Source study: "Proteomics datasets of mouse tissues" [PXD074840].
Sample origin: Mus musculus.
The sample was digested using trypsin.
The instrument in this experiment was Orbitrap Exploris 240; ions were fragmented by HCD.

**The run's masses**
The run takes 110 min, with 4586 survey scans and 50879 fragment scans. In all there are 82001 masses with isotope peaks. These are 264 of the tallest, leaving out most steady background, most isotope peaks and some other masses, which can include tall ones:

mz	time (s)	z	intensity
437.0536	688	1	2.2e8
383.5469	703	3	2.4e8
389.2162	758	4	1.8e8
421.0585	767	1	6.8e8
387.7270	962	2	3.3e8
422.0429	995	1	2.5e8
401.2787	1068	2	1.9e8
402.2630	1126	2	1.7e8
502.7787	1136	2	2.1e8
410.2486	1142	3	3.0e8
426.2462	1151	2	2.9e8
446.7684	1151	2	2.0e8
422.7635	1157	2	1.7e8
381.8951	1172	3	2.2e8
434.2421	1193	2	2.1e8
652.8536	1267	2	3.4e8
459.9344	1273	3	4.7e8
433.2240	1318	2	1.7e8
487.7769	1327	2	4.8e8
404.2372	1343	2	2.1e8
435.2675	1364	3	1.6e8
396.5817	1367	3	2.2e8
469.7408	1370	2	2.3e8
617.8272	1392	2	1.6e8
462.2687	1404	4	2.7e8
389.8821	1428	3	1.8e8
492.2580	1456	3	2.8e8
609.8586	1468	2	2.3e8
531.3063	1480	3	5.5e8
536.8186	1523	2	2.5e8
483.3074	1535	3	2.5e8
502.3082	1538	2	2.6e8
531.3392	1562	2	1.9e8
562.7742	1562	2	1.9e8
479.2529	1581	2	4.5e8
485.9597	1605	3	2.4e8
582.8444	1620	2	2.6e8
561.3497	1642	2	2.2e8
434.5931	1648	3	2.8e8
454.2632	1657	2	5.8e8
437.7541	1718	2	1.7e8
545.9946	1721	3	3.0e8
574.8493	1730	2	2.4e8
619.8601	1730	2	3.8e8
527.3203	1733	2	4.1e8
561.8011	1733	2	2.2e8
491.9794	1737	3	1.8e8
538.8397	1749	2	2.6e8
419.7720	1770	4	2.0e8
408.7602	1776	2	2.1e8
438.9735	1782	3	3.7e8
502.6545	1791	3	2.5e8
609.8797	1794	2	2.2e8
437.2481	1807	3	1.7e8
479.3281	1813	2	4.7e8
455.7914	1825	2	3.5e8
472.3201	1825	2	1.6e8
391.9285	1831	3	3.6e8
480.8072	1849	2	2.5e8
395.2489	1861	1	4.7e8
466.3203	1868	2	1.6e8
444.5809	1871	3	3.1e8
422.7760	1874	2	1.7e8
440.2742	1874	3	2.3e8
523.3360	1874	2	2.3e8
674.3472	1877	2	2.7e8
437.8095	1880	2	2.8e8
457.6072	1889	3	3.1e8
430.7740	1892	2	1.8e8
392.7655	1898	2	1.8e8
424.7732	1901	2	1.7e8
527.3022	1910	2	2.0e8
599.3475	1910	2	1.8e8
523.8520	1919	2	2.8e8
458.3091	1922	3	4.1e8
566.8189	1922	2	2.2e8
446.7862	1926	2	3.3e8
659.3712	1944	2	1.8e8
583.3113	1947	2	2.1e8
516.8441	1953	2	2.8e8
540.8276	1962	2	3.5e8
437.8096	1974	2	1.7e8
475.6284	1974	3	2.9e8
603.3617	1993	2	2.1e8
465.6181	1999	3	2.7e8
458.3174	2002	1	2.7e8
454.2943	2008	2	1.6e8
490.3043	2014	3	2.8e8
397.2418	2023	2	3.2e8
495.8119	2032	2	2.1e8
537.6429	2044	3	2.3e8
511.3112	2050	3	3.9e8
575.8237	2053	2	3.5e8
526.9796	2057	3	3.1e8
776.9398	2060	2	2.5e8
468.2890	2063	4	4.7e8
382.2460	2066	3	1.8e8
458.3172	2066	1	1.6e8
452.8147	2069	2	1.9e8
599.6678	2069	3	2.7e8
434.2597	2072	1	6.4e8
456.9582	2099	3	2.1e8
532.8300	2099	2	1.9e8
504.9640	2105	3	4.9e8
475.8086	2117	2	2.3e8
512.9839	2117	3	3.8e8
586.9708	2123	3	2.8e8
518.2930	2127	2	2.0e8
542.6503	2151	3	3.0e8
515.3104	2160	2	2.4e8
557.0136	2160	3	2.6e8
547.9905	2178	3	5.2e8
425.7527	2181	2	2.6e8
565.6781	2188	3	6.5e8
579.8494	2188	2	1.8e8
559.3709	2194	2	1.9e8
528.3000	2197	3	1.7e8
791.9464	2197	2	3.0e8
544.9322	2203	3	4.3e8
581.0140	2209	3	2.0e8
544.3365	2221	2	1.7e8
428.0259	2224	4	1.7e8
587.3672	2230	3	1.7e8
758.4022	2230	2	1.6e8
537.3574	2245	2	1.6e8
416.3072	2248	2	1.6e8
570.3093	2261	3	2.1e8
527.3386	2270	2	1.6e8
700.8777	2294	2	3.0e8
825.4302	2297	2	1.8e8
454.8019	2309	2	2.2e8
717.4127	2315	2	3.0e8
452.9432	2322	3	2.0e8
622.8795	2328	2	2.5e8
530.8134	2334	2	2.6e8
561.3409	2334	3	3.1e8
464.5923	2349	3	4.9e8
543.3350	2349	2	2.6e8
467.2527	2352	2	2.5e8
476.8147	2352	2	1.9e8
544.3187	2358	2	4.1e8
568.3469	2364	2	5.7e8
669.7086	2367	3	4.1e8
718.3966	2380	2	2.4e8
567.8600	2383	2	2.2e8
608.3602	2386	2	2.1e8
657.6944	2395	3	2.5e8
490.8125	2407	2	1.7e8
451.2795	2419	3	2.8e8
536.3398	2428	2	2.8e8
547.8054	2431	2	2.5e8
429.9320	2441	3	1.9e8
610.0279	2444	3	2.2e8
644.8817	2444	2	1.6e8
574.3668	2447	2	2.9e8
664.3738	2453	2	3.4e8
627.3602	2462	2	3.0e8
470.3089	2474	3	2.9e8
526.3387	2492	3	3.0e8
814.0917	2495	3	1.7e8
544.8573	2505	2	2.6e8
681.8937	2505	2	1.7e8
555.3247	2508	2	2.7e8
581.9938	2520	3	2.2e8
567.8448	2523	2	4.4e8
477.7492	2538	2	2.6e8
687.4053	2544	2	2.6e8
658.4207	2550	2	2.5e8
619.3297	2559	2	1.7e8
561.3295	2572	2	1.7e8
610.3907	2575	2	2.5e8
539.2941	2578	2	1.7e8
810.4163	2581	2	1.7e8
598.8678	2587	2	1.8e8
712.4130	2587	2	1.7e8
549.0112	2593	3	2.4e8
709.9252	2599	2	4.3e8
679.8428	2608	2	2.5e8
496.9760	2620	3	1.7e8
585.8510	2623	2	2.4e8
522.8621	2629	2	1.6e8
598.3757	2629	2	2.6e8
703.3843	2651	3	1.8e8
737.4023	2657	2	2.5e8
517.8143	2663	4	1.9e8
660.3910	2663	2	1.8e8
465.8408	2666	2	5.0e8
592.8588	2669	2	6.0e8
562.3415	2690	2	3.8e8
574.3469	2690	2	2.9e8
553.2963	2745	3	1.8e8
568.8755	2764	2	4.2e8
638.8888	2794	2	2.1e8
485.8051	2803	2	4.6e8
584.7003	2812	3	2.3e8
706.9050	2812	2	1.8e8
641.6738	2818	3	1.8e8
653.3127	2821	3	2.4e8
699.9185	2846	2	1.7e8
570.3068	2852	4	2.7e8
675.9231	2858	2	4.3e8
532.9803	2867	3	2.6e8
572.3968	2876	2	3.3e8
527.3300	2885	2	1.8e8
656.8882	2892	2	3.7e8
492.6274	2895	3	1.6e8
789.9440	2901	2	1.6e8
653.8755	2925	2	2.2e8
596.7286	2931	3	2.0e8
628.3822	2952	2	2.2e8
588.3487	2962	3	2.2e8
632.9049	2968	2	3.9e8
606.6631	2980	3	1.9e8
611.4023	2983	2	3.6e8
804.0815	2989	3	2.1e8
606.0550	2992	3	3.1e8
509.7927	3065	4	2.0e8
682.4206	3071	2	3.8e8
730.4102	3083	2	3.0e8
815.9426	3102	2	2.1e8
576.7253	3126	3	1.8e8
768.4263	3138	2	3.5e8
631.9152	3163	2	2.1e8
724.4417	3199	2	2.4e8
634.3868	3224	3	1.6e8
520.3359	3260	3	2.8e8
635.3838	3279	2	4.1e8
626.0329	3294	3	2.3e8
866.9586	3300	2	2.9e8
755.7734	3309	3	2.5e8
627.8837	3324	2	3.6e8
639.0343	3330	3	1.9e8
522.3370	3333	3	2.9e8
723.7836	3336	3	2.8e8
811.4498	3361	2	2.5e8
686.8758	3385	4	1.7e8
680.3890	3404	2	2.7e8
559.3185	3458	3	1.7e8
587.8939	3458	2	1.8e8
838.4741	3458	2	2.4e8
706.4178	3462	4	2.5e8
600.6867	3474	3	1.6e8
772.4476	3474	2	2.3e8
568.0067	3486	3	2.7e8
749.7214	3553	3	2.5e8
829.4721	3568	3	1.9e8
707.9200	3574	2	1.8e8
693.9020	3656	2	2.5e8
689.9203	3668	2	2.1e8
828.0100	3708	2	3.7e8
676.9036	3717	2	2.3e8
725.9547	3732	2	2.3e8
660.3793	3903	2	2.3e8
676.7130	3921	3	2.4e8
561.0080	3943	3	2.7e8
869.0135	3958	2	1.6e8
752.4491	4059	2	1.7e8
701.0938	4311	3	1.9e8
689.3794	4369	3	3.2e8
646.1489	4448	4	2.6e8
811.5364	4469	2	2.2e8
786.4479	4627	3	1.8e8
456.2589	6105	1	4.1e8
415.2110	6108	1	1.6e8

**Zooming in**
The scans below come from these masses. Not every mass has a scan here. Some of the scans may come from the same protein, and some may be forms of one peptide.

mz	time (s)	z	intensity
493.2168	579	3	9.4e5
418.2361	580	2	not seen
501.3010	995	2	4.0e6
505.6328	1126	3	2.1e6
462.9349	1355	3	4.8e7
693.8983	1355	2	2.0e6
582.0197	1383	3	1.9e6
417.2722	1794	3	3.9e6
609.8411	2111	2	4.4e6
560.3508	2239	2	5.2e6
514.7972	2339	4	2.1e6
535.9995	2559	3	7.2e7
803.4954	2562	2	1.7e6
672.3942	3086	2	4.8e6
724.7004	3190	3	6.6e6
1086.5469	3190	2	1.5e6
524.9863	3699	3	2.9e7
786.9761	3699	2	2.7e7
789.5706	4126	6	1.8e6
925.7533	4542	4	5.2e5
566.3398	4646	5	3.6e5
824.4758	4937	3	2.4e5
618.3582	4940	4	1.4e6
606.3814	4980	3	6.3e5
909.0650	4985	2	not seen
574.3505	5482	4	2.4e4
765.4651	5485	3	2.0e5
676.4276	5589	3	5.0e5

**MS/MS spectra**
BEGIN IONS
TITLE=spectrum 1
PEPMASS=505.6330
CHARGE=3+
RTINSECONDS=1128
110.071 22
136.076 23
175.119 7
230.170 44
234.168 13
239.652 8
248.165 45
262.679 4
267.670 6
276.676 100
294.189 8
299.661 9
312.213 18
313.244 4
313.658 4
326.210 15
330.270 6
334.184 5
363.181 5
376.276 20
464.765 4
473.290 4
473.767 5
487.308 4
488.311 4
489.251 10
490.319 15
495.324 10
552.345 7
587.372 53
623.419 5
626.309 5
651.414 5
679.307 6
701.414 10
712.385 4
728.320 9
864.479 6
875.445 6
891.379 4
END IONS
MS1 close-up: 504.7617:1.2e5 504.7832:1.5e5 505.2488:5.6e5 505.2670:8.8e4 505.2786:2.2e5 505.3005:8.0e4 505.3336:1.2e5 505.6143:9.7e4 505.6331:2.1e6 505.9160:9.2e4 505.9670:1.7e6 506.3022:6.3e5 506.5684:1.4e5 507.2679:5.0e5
Fragment matches: {"276.676": "b3 2+", "587.372": "y3", "248.165": "b2 2+", "230.170": "whole tag", "136.076": "imm. Y", "110.071": "imm. H", "376.276": "y1", "490.319": "y2", "326.210": "b4 2+", "701.414": "y4", "495.324": "b2", "239.652": "b2-NH3 2+", "294.189": "y3 2+", "552.345": "b3", "330.270": "a1", "864.479": "y5", "267.670": "b3-H2O 2+", "651.414": "b4", "623.419": "a4", "473.767": "y6-NH3 2+", "473.290": "y2-NH3", "464.765": "b6 2+"}
Match: [TMT6plex]-KHGVYNPNK[TMT6plex] - 0.75; alternatively K[TMT6plex]HGVYNPNK[TMT6plex] - 0.20
Source protein: Malate dehydrogenase, mitochondrial (Mdh2, P08249)

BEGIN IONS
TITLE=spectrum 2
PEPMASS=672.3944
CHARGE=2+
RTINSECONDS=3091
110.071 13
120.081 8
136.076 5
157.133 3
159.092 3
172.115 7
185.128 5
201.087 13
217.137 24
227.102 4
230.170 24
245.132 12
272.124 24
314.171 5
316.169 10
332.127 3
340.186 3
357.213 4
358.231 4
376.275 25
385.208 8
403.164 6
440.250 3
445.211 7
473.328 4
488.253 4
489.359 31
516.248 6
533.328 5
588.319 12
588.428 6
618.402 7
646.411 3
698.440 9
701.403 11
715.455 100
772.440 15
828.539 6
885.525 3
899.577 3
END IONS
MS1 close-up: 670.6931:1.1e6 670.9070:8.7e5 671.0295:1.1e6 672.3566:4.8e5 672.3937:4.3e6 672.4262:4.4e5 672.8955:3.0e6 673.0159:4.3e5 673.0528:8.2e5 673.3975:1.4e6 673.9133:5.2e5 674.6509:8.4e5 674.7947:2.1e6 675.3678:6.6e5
Fragment matches: {"715.455": "y4", "489.359": "y2", "376.275": "y1", "272.124": "int AEA", "217.137": "a2", "230.170": "whole tag", "201.087": "int AE", "245.132": "b2", "316.169": "b3", "385.208": "int IAEA", "445.211": "b4", "618.402": "y3", "828.539": "y5", "516.248": "b5", "314.171": "int IAE", "185.128": "int IA", "227.102": "int PE", "488.253": "a5", "899.577": "y6", "340.186": "int IPE", "157.133": "int IA-CO"}
Match: MIAEAIPELK[TMT6plex] - 0.99
Source protein: Malate dehydrogenase, mitochondrial (Mdh2, P08249)

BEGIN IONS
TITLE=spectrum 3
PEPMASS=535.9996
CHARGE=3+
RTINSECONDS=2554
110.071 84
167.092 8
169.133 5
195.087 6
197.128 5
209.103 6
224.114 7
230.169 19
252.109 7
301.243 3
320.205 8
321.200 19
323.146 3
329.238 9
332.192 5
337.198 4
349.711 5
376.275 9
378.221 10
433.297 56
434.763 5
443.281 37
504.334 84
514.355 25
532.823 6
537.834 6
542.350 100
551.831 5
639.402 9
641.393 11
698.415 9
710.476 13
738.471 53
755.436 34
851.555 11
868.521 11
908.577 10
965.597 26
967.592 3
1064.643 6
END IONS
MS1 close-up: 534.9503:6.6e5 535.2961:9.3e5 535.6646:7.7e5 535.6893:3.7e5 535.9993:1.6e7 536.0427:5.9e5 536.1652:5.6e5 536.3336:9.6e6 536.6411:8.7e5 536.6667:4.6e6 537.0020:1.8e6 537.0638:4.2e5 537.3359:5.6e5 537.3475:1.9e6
Fragment matches: {"542.350": "b3", "110.071": "imm. H", "504.334": "y3", "433.297": "y2", "738.471": "b5", "443.281": "b2", "755.436": "y6", "965.597": "b8", "514.355": "a3", "230.169": "whole tag", "321.200": "y4 2+", "710.476": "a5", "868.521": "y7", "641.393": "y4", "851.555": "b6", "378.221": "y6 2+", "908.577": "b7", "376.275": "y1", "698.415": "y5", "639.402": "b4", "329.238": "b1", "167.092": "int GH-CO", "252.109": "int GGH", "195.087": "int GH", "209.103": "int HA", "532.823": "y9 2+", "1064.643": "y9", "434.763": "y7 2+", "349.711": "y5 2+", "169.133": "int VP-CO", "551.831": "b9 2+", "197.128": "int VP", "967.592": "y8", "323.146": "int GGHA", "301.243": "a1"}
Match: [TMT6plex]-VNVPVIGGHAGK[TMT6plex] - 0.99
Source protein: Malate dehydrogenase, mitochondrial (Mdh2, P08249)

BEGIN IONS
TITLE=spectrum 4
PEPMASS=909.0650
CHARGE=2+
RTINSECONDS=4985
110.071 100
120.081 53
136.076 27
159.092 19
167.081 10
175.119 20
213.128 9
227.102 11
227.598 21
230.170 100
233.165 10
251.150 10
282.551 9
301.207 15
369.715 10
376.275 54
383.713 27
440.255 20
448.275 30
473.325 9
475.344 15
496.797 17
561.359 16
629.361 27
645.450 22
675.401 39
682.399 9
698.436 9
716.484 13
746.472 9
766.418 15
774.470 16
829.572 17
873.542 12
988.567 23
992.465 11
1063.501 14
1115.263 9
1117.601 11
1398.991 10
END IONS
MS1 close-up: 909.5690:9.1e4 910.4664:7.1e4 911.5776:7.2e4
Fragment matches: {"230.170": "whole tag", "376.275": "y1", "120.081": "imm. F", "675.401": "b4", "448.275": "b2", "988.567": "b7", "645.450": "y4", "829.572": "y6", "774.470": "b5", "561.359": "b3", "475.344": "y2", "301.207": "b1", "716.484": "y5", "873.542": "b6", "746.472": "a5"}
Match: [TMT6plex]-AFLNVVDIAGLVK[TMT6plex] - 0.99
Source protein: Obg-like ATPase 1 (Ola1, Q9CZ30)

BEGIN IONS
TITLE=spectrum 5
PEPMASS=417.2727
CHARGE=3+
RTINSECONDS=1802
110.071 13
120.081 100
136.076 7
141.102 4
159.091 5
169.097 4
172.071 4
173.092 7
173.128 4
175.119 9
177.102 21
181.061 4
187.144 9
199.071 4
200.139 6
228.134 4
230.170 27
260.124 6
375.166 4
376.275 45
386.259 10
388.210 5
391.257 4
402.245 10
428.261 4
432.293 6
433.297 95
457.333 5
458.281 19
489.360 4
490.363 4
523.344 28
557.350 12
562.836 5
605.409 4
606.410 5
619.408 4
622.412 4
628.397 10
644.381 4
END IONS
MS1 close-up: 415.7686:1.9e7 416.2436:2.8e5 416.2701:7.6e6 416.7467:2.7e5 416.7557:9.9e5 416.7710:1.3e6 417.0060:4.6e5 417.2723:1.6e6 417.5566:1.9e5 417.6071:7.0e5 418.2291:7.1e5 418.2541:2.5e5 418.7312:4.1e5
Fragment matches: {"120.081": "imm. F", "376.275": "y1", "523.344": "y2", "230.170": "whole tag", "628.397": "b4", "457.333": "b2", "622.412": "y3"}
Match: VK[TMT6plex]GNVFK[TMT6plex] - 0.95
Source protein: Large ribosomal subunit protein eL19 (Rpl19, P84099)

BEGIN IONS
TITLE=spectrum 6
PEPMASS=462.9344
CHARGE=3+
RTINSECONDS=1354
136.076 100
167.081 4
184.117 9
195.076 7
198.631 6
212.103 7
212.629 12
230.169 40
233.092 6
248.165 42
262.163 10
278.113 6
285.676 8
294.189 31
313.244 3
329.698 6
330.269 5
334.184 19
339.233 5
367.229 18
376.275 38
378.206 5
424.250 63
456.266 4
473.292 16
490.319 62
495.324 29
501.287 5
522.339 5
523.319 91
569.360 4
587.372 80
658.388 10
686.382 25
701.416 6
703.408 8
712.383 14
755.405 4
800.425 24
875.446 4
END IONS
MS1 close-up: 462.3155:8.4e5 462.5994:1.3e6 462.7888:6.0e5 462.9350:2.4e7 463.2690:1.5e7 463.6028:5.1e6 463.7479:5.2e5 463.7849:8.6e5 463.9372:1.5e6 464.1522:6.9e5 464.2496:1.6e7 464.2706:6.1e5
Fragment matches: {"136.076": "imm. Y", "523.319": "b3", "587.372": "y3", "424.250": "b2", "490.319": "y2", "230.169": "whole tag", "376.275": "y1", "294.189": "y3 2+", "495.324": "a3", "686.382": "b4", "800.425": "b5", "367.229": "b1", "473.292": "y2-NH3", "212.629": "b2 2+", "658.388": "a4", "262.163": "b3 2+", "184.117": "b1 2+", "285.676": "y3-NH3 2+", "212.103": "int NP", "278.113": "int YN", "701.416": "y4", "339.233": "a1", "569.360": "y3-H2O"}
Match: [TMT6plex]-HGVYNPNK[TMT6plex] - 0.99
Source protein: Malate dehydrogenase, mitochondrial (Mdh2, P08249)

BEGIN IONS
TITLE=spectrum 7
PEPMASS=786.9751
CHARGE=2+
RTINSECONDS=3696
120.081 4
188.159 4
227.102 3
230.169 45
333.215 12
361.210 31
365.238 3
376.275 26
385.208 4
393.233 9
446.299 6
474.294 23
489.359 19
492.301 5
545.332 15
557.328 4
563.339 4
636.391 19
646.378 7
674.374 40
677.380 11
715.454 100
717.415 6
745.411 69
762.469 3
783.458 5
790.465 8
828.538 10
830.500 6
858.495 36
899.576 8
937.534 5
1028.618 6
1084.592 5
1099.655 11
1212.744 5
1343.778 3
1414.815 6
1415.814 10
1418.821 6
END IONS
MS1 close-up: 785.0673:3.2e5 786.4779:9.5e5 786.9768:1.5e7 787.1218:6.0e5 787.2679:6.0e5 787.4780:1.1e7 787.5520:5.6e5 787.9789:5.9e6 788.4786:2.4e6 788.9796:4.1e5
Compared with scan 2, this peptide measures about 229.16 Da heavier. Shared peaks include that scan's y1, y2, y4, y5 and y6. Moved by the same mass: scan 2's b2 to 474.294, b3 to 545.332, b4 to 674.374, b5 to 745.411.
Fragment matches: {"715.454": "y4", "745.411": "b5", "230.169": "whole tag", "674.374": "b4", "858.495": "b6", "361.210": "b1", "376.275": "y1", "474.294": "b2", "489.359": "y2", "545.332": "b3", "333.215": "a1", "1099.655": "y8", "828.538": "y5", "899.576": "y6", "646.378": "a4", "446.299": "a2", "830.500": "a6", "717.415": "a5", "1028.618": "y7", "937.534": "b7-H2O", "1212.744": "y9", "1084.592": "b8", "385.208": "int IAEA", "227.102": "int PE"}
Match: [TMT6plex]-MIAEAIPELK[TMT6plex] - 0.99
Source protein: Malate dehydrogenase, mitochondrial (Mdh2, P08249)

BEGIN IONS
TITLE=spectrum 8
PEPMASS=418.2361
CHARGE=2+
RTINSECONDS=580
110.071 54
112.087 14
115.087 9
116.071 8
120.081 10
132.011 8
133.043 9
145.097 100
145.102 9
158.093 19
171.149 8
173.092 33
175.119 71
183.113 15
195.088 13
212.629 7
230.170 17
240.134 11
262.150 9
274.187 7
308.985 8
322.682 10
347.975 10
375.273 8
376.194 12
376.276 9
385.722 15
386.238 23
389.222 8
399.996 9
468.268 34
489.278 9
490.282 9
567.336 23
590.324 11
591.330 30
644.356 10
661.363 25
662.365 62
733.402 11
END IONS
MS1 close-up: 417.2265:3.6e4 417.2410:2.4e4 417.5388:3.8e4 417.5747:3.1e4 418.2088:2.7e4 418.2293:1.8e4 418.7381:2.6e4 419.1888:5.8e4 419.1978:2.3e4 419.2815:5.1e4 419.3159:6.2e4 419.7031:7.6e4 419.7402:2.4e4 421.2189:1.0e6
Fragment matches: no ion series assigned
Match: unidentified

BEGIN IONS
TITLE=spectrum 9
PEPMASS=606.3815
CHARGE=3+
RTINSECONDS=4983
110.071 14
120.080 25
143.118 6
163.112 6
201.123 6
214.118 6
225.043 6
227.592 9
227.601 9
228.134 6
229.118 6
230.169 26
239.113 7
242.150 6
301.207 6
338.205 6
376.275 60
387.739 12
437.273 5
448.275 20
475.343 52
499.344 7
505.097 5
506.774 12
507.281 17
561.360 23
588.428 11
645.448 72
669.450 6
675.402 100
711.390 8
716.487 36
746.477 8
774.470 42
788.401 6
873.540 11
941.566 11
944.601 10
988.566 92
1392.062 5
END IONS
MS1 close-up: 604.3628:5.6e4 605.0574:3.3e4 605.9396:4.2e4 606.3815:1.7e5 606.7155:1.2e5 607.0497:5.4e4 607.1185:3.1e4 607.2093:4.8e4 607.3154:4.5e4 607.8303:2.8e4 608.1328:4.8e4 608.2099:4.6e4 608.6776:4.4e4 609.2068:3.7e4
Same neutral mass as scan 4, at another charge and at about the same time. Shared peaks include that scan's b4, b5, b6, b7, y1, y2, y4 and y5.
Fragment matches: {"675.402": "b4", "988.566": "b7", "645.448": "y4", "376.275": "y1", "475.343": "y2", "774.470": "b5", "716.487": "y5", "230.169": "whole tag", "120.080": "imm. F", "561.360": "b3", "448.275": "b2", "588.428": "y3", "873.540": "b6", "944.601": "y7", "746.477": "a5", "229.118": "int DI", "201.123": "int DI-CO", "301.207": "b1", "242.150": "int IAG", "228.134": "int LN", "214.118": "int NV"}
Match: [TMT6plex]-AFLNVVDIAGLVK[TMT6plex] - 0.99
Source protein: Obg-like ATPase 1 (Ola1, Q9CZ30)

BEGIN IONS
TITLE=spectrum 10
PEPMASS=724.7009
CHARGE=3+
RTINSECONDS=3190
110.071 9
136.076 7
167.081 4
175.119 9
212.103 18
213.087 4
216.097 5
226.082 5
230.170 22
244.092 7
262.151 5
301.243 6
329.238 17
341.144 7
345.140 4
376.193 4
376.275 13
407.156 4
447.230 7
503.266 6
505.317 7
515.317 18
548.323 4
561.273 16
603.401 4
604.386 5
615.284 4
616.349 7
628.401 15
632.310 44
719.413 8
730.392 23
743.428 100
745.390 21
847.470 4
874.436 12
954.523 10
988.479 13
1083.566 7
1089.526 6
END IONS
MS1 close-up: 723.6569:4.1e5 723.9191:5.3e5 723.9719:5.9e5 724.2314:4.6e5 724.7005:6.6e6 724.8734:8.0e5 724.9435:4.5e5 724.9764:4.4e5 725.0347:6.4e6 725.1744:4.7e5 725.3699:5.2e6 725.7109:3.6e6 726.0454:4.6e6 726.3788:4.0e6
Fragment matches: {"743.428": "b4", "632.310": "y6", "230.170": "whole tag", "745.390": "y7", "515.317": "b2", "212.103": "int PN", "329.238": "b1", "561.273": "y5", "628.401": "b3", "988.479": "y9", "874.436": "y8", "954.523": "b6", "175.119": "y1", "244.092": "int NE", "341.144": "int PNE", "1083.566": "b7", "447.230": "y4", "1089.526": "y10", "301.243": "a1", "216.097": "int TN", "226.082": "int NE-H2O", "262.151": "y2", "376.193": "y3", "615.284": "y6-NH3", "213.087": "int DP", "345.140": "int NET"}
Match: [TMT6plex]-VWLDPNETNEIANANSR - 0.99
Source protein: Large ribosomal subunit protein eL19 (Rpl19, P84099)

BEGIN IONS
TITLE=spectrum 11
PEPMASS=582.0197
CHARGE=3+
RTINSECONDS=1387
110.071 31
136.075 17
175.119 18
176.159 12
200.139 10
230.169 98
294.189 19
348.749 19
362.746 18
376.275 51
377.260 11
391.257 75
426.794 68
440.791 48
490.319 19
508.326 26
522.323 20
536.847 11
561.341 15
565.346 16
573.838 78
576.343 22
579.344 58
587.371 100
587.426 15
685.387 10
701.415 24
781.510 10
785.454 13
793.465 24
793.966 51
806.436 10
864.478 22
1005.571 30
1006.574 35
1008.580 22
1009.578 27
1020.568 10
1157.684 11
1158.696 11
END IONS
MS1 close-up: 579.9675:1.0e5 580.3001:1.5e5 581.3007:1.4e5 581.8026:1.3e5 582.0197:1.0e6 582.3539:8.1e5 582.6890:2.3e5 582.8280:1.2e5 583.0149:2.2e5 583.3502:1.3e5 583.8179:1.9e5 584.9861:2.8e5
Against scan 6, the neutral mass is about 357.26 Da heavier. Shared peaks include that scan's y1, y2, y3, y3 2+ and y4. Moved by the same mass, divided by the ion's charge: that scan's b1 2+ to 362.746 (b2 2+ here), b2 to 781.510 (b3 here), b2 2+ to 391.257 (b3 2+ here), b3 2+ to 440.791 (b4 2+ here), b5 to 1157.684 (b6 here).
Fragment matches: {"587.371": "y3", "230.169": "whole tag", "391.257": "b3 2+", "579.344": "b6 2+", "376.275": "y1", "440.791": "b4 2+", "110.071": "imm. H", "701.415": "y4", "864.478": "y5", "576.343": "precursor-NH3 3+", "522.323": "b5 2+", "294.189": "y3 2+", "490.319": "y2", "362.746": "b2 2+", "136.075": "imm. Y", "587.426": "b1", "1158.696": "b6 iso1", "1157.684": "b6", "781.510": "b3", "1020.568": "y7"}
Match: [TMT6plex]-K[TMT6plex]HGVYNPNK[TMT6plex] - 0.99
Source protein: Malate dehydrogenase, mitochondrial (Mdh2, P08249)

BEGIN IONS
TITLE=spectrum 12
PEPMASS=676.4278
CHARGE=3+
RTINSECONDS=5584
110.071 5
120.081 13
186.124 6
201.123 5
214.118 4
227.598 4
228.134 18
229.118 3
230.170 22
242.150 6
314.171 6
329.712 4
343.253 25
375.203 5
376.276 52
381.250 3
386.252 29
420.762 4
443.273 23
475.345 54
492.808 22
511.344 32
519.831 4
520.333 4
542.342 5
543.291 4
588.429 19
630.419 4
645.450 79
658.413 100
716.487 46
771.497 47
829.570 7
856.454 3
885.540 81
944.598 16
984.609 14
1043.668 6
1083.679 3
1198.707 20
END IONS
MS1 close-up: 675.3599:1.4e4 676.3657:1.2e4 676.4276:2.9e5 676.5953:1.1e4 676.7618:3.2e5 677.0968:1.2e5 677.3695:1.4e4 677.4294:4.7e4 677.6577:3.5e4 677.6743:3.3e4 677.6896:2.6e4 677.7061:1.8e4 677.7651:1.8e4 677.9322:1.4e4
Compared with scan 9, the neutral mass is about 210.14 Da heavier. Recurring here: that scan's y1, y2, y3, y4, y5 and y7. Moved by the same mass: that scan's b1 to 511.344 (b3 here), b2 to 658.413 (b4 here), b3 to 771.497 (b5 here), b4 to 885.540 (b6 here), b5 to 984.609 (b7 here).
Fragment matches: {"658.413": "b4", "885.540": "b6", "645.450": "y4", "475.345": "y2", "376.276": "y1", "771.497": "b5", "716.487": "y5", "511.344": "b3", "343.253": "b1", "230.170": "whole tag", "1198.707": "b9", "588.429": "y3", "228.134": "int LN", "944.598": "y7", "984.609": "b7", "120.081": "imm. F", "829.570": "y6", "242.150": "int IAG", "1043.668": "y8", "186.124": "int NV-CO", "314.171": "int VVD", "375.203": "int FLN", "201.123": "int DI-CO", "630.419": "a4", "214.118": "int NV", "543.291": "int PAFLN", "229.118": "int DI", "1083.679": "b8"}
Match: [TMT6plex]-IPAFLNVVDIAGLVK[TMT6plex] - 0.99
Source protein: Obg-like ATPase 1 (Ola1, Q9CZ30)

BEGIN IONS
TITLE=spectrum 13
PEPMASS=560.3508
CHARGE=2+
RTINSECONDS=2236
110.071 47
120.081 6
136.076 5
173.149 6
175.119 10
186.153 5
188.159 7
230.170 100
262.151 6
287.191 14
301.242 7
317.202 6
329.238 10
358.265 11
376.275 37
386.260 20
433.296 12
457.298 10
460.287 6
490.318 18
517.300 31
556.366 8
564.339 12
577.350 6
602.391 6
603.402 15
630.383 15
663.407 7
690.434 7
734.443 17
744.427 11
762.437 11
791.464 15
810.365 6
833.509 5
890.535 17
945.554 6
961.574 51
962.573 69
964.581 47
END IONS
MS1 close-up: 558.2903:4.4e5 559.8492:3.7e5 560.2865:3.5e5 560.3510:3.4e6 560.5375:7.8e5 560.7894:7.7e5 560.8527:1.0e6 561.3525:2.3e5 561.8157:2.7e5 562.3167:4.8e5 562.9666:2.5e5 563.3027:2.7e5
Fragment matches: no ion series assigned
Match: none found

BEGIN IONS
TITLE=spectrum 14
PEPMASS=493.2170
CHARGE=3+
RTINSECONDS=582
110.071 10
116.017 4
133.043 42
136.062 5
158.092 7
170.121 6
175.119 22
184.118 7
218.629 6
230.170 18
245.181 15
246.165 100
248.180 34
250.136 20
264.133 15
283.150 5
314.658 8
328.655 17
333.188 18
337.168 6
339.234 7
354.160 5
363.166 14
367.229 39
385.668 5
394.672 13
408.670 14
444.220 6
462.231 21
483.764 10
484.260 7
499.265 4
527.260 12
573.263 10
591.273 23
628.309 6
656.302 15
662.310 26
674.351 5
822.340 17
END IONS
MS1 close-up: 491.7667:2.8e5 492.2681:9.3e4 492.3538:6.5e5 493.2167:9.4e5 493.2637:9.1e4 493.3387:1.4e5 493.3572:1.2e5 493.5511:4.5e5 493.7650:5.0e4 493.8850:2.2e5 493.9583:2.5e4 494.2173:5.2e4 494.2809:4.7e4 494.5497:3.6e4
Fragment matches: {"133.043": "imm. C(cam)", "367.229": "b1", "662.310": "y6", "591.273": "y5", "175.119": "y1", "462.231": "y4", "230.170": "whole tag", "333.188": "y3", "328.655": "b3 2+", "822.340": "y7", "656.302": "b3", "264.133": "b2 2+", "408.670": "b4 2+", "527.260": "b2", "573.263": "y5-H2O", "110.071": "imm. H", "158.092": "y1-NH3", "184.118": "b1 2+", "339.234": "a1", "444.220": "y4-H2O", "628.309": "a3", "499.265": "a2"}
Match: [TMT6plex]-HC[Carbamidomethyl]EC[Carbamidomethyl]AEEGTR - 0.99
Source protein: Cullin-associated NEDD8-dissociated protein 1 (Cand1, Q6ZQ38)

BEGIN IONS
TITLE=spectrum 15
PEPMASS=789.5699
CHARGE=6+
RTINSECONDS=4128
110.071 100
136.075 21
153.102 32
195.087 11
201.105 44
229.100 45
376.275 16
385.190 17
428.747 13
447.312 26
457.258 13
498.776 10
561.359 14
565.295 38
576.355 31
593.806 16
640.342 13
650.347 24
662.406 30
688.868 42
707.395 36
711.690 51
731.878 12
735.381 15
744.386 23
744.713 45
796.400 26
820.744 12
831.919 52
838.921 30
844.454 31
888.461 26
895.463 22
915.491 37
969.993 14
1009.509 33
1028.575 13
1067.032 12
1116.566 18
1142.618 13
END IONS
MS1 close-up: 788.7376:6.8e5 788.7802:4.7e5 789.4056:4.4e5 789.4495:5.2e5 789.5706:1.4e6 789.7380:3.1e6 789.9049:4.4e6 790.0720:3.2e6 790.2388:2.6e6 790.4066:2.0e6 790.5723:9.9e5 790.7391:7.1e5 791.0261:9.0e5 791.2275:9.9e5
Fragment matches: no ion series assigned
Match: no reliable match

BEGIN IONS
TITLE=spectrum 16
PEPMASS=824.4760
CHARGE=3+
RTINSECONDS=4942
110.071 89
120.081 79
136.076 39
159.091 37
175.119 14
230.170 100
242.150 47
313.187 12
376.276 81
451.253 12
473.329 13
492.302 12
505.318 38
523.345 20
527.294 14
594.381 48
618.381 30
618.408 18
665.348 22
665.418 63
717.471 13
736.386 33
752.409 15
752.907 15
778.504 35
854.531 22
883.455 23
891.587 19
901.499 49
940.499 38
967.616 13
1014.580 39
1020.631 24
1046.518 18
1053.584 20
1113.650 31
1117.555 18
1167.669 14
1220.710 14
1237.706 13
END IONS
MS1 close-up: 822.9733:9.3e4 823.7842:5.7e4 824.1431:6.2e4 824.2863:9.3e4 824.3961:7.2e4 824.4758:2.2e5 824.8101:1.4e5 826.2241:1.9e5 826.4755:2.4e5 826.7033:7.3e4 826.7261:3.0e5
Fragment matches: {"230.170": "whole tag", "110.071": "imm. H", "376.276": "y1", "136.076": "imm. Y", "505.318": "y2", "940.499": "b6", "854.531": "y5", "1053.584": "b7", "618.408": "y3", "752.907": "b11 2+ iso1", "752.409": "b11 2+", "1237.706": "b9", "967.616": "y6", "717.471": "y4", "492.302": "b2"}
Match: [TMT6plex]-YVYVADILAHEIHVLEK[TMT6plex] as its M+1 isotope - 0.99
Source protein: Serum paraoxonase/arylesterase 2 (Pon2, Q62086)

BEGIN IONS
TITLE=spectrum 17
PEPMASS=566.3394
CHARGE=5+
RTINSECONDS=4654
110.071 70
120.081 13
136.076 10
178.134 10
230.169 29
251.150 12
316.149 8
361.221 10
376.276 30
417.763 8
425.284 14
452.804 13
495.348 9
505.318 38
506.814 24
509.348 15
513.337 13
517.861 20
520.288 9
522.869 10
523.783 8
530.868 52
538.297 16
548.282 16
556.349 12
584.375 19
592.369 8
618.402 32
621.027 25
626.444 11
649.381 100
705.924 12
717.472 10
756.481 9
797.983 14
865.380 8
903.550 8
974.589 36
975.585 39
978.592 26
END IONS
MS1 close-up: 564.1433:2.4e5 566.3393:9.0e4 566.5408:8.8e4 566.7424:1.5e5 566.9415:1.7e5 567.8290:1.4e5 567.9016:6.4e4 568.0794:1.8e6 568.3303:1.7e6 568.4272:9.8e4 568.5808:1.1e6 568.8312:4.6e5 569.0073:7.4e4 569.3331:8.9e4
Fragment matches: {"649.381": "b7 2+", "110.071": "imm. H", "505.318": "y2", "618.402": "y3", "376.276": "y1", "230.169": "whole tag", "621.027": "b12 3+", "506.814": "b4 2+", "797.983": "b10 2+", "425.284": "b3 2+", "705.924": "b8 2+", "556.349": "b5 2+", "251.150": "int IH", "717.472": "y4", "136.076": "imm. Y"}
Match: [TMT6plex]-K[TMT6plex]YVYVADILAHEIHVLEK[TMT6plex] - 0.99
Source protein: Serum paraoxonase/arylesterase 2 (Pon2, Q62086)

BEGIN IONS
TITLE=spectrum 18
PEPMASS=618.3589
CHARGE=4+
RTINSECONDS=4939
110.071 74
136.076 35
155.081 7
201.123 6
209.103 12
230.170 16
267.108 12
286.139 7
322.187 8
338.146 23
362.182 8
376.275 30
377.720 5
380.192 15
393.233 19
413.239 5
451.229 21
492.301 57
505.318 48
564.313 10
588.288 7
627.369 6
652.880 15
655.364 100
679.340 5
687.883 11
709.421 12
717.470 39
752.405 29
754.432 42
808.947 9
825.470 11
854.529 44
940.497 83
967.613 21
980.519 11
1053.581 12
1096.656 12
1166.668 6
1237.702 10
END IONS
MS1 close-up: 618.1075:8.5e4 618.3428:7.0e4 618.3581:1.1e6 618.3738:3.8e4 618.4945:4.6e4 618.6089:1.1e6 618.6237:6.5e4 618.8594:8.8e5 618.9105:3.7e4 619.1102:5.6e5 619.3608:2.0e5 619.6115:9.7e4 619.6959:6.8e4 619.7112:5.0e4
Relative to scan 17, the neutral mass is about 357.25 Da lighter. Recurring here: scan 17's y1, y2 and y4.
Fragment matches: {"655.364": "b3", "940.497": "b6", "110.071": "imm. H", "492.301": "b2", "505.318": "y2", "854.529": "y5", "754.432": "b4", "717.470": "y4", "136.076": "imm. Y", "376.275": "y1", "752.405": "b11 2+", "338.146": "int AHE", "451.229": "int LAHE", "967.613": "y6", "393.233": "b1", "230.170": "whole tag", "652.880": "y9 2+", "380.192": "int HEI", "1053.581": "b7", "209.103": "int AH", "709.421": "y10 2+", "1096.656": "y7", "267.108": "int HE", "825.470": "b5", "687.883": "b10 2+", "1237.702": "b9", "808.947": "b12 2+", "362.182": "int HEI-H2O", "322.187": "int LAH", "286.139": "int VAD", "627.369": "a3", "1166.668": "b8", "413.239": "int ADIL"}
Match: [TMT6plex]-YVYVADILAHEIHVLEK[TMT6plex] - 0.99
Source protein: Serum paraoxonase/arylesterase 2 (Pon2, Q62086)

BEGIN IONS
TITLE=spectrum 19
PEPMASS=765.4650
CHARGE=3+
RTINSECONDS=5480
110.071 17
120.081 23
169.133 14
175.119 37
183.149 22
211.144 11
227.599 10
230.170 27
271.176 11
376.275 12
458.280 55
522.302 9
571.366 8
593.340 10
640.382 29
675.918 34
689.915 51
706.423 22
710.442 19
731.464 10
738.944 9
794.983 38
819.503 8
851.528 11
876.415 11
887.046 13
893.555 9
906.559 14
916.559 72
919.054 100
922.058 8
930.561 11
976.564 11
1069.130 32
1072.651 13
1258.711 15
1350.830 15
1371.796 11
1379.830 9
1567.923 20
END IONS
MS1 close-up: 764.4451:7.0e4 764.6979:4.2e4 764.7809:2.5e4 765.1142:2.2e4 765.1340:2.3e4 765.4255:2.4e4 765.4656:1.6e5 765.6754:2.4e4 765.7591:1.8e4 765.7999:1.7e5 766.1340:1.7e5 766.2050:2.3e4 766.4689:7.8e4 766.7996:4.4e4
Fragment matches: {"919.054": "y17 2+", "916.559": "y8", "458.280": "b2", "689.915": "b11 2+", "794.983": "b13 2+", "175.119": "y1", "640.382": "b10 2+", "230.170": "whole tag", "120.081": "imm. F", "183.149": "int PI-CO", "706.423": "y6", "1567.923": "y15", "710.442": "b4-NH3", "1258.711": "y12", "906.559": "b6-NH3", "1072.651": "y10", "887.046": "b15 2+", "211.144": "int PI", "271.176": "y2-NH3", "976.564": "y18 2+", "930.561": "b16 2+", "851.528": "b14 2+", "1371.796": "y13", "593.340": "y5", "522.302": "y4", "819.503": "y7", "571.366": "b3"}
Match: [TMT6plex]-IDLRPVLGEGVPILASFLR - 0.99
Source protein: Cullin-associated NEDD8-dissociated protein 1 (Cand1, Q6ZQ38)

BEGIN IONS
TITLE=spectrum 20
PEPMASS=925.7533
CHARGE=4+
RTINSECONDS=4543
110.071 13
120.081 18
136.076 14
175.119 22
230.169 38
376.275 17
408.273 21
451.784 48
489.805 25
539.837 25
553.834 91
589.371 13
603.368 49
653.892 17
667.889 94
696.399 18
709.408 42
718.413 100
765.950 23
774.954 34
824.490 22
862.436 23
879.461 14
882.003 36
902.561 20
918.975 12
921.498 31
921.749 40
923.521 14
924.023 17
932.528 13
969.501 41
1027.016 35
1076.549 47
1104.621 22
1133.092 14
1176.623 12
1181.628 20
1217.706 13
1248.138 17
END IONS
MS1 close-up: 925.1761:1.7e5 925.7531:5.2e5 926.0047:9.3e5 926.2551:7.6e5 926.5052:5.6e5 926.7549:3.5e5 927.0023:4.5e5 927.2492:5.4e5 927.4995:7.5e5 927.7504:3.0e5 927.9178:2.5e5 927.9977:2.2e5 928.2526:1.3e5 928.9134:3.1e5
Fragment matches: {"718.413": "b8 2+", "667.889": "b7 2+", "553.834": "b5 2+", "603.368": "b6 2+", "451.784": "y5 2+", "1076.549": "y16 2+", "709.408": "b8-H2O 2+", "969.501": "y14 2+", "921.749": "precursor-NH3 4+ iso1", "230.169": "whole tag", "882.003": "b11 2+", "1027.016": "y15 2+", "774.954": "b9 2+", "921.498": "precursor-NH3 4+", "489.805": "b4 2+", "862.436": "y12 2+", "765.950": "b9-H2O 2+", "824.490": "b10 2+", "175.119": "y1", "1104.621": "y7", "408.273": "b3 2+", "902.561": "y5", "924.023": "b12-H2O 2+ iso1", "1248.138": "y19 2+", "136.076": "imm. Y", "1133.092": "y17 2+", "923.521": "b12-H2O 2+", "932.528": "b12 2+", "1217.706": "y8", "918.975": "y13 2+", "1176.623": "b16 2+"}
Match: [TMT6plex]-VK[TMT6plex]EYQVETIVDTLC[Carbamidomethyl]TNMLSDK[TMT6plex]EQLR - 0.99
Source protein: Cullin-associated NEDD8-dissociated protein 1 (Cand1, Q6ZQ38)

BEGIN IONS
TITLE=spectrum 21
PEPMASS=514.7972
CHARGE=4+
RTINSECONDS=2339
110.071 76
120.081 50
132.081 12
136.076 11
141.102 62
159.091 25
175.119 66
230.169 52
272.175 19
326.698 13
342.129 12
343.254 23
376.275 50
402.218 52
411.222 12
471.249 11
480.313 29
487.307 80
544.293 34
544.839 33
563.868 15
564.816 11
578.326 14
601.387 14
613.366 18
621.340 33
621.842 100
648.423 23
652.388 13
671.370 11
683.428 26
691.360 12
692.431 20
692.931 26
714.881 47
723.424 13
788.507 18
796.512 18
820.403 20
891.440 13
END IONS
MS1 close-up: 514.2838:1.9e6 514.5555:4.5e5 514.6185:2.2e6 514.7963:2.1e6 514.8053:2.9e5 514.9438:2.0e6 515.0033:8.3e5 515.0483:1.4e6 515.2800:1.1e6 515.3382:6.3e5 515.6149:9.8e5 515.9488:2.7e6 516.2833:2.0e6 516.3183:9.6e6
Fragment matches: {"487.307": "y2-H2O", "110.071": "imm. H", "230.169": "whole tag", "402.218": "b5-H2O 2+", "376.275": "y1", "120.081": "imm. F", "544.839": "y5 2+", "480.313": "b2", "343.254": "b1", "411.222": "b5 2+", "342.129": "int PED"}
Match: [TMT6plex]-LHPEDFPEK[TMT6plex]EK[TMT6plex] - 0.99
Source protein: NADH dehydrogenase [ubiquinone] 1 subunit C2 (Ndufc2, Q9CQ54)

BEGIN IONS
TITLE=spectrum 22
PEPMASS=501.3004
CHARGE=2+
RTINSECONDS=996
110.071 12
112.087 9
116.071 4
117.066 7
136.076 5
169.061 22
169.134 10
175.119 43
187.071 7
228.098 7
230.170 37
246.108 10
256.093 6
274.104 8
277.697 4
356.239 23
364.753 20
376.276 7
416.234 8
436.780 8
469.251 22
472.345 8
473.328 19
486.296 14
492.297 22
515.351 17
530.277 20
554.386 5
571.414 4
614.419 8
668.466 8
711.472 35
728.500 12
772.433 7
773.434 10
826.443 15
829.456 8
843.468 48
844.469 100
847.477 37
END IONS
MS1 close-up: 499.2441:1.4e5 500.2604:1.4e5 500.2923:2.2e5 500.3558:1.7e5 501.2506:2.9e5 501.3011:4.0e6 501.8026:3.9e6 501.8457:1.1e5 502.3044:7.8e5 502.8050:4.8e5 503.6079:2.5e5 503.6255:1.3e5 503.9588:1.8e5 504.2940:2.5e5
Fragment matches: {"175.119": "y1", "230.170": "whole tag", "711.472": "y4-NH3", "356.239": "y4-NH3 2+", "492.297": "precursor-H2O 2+", "169.061": "b2-H2O", "364.753": "y4 2+", "515.351": "y2-NH3", "728.500": "y4", "246.108": "a3", "112.087": "imm. R-NH3", "274.104": "b3", "436.780": "y6 2+", "614.419": "y3-NH3", "187.071": "b2", "256.093": "b3-H2O", "554.386": "int PVK[TMT6plex]"}
Match: [Acetyl]-SGSPVK[TMT6plex]R - 0.95
Source protein: Transaldolase (Taldo1, Q93092)

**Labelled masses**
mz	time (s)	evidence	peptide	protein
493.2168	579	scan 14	[TMT6plex]-HC[Carbamidomethyl]EC[Carbamidomethyl]AEEGTR	Cand1
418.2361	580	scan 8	unknown	-
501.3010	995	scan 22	[Acetyl]-SGSPVK[TMT6plex]R	Taldo1
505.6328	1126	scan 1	[TMT6plex]-KHGVYNPNK[TMT6plex] (site uncertain)	Mdh2
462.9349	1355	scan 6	[TMT6plex]-HGVYNPNK[TMT6plex]	Mdh2
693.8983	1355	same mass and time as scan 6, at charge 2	[TMT6plex]-HGVYNPNK[TMT6plex]	Mdh2
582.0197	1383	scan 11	[TMT6plex]-K[TMT6plex]HGVYNPNK[TMT6plex]	Mdh2
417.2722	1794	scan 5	VK[TMT6plex]GNVFK[TMT6plex]	Rpl19
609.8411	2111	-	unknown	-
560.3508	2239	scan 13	unknown	-
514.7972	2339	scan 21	[TMT6plex]-LHPEDFPEK[TMT6plex]EK[TMT6plex]	Ndufc2
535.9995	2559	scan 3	[TMT6plex]-VNVPVIGGHAGK[TMT6plex]	Mdh2
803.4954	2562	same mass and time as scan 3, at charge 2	[TMT6plex]-VNVPVIGGHAGK[TMT6plex]	Mdh2
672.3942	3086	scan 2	MIAEAIPELK[TMT6plex]	Mdh2
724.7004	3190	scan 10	[TMT6plex]-VWLDPNETNEIANANSR	Rpl19
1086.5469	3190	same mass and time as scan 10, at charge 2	[TMT6plex]-VWLDPNETNEIANANSR	Rpl19
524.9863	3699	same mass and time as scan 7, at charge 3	[TMT6plex]-MIAEAIPELK[TMT6plex]	Mdh2
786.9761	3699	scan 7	[TMT6plex]-MIAEAIPELK[TMT6plex]	Mdh2
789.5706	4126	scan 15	unknown	-
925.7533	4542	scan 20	[TMT6plex]-VK[TMT6plex]EYQVETIVDTLC[Carbamidomethyl]TNMLSDK[TMT6plex]EQLR	Cand1
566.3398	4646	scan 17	[TMT6plex]-K[TMT6plex]YVYVADILAHEIHVLEK[TMT6plex]	Pon2
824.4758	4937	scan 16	[TMT6plex]-YVYVADILAHEIHVLEK[TMT6plex] as its M+1 isotope	Pon2
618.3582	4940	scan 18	[TMT6plex]-YVYVADILAHEIHVLEK[TMT6plex]	Pon2
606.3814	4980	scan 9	[TMT6plex]-AFLNVVDIAGLVK[TMT6plex]	Ola1
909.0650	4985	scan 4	[TMT6plex]-AFLNVVDIAGLVK[TMT6plex]	Ola1
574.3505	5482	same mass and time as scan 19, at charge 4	[TMT6plex]-IDLRPVLGEGVPILASFLR	Cand1
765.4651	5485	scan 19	[TMT6plex]-IDLRPVLGEGVPILASFLR	Cand1
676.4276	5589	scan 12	[TMT6plex]-IPAFLNVVDIAGLVK[TMT6plex]	Ola1

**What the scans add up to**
- Scans 1, 2, 3, 6, 7 and 11: 4 peptides of Malate dehydrogenase, mitochondrial (Mdh2, P08249). These scans cover residues 157-165, 192-203 and 315-324 of its 338 residues.
- Scans 4, 9 and 12: 2 peptides of Obg-like ATPase 1 (Ola1, Q9CZ30). These scans cover residues 84-98 of its 396 residues.
- Scans 5 and 10: 2 peptides of Large ribosomal subunit protein eL19 (Rpl19, P84099). These scans cover residues 22-38 and 127-133 of its 196 residues.
- Scans 14, 19 and 20: 3 peptides of Cullin-associated NEDD8-dissociated protein 1 (Cand1, Q6ZQ38). These scans cover residues 79-103, 642-660 and 939-948 of its 1230 residues.
- Scans 16, 17 and 18: 2 peptides of Serum paraoxonase/arylesterase 2 (Pon2, Q62086). These scans cover residues 232-249 of its 354 residues.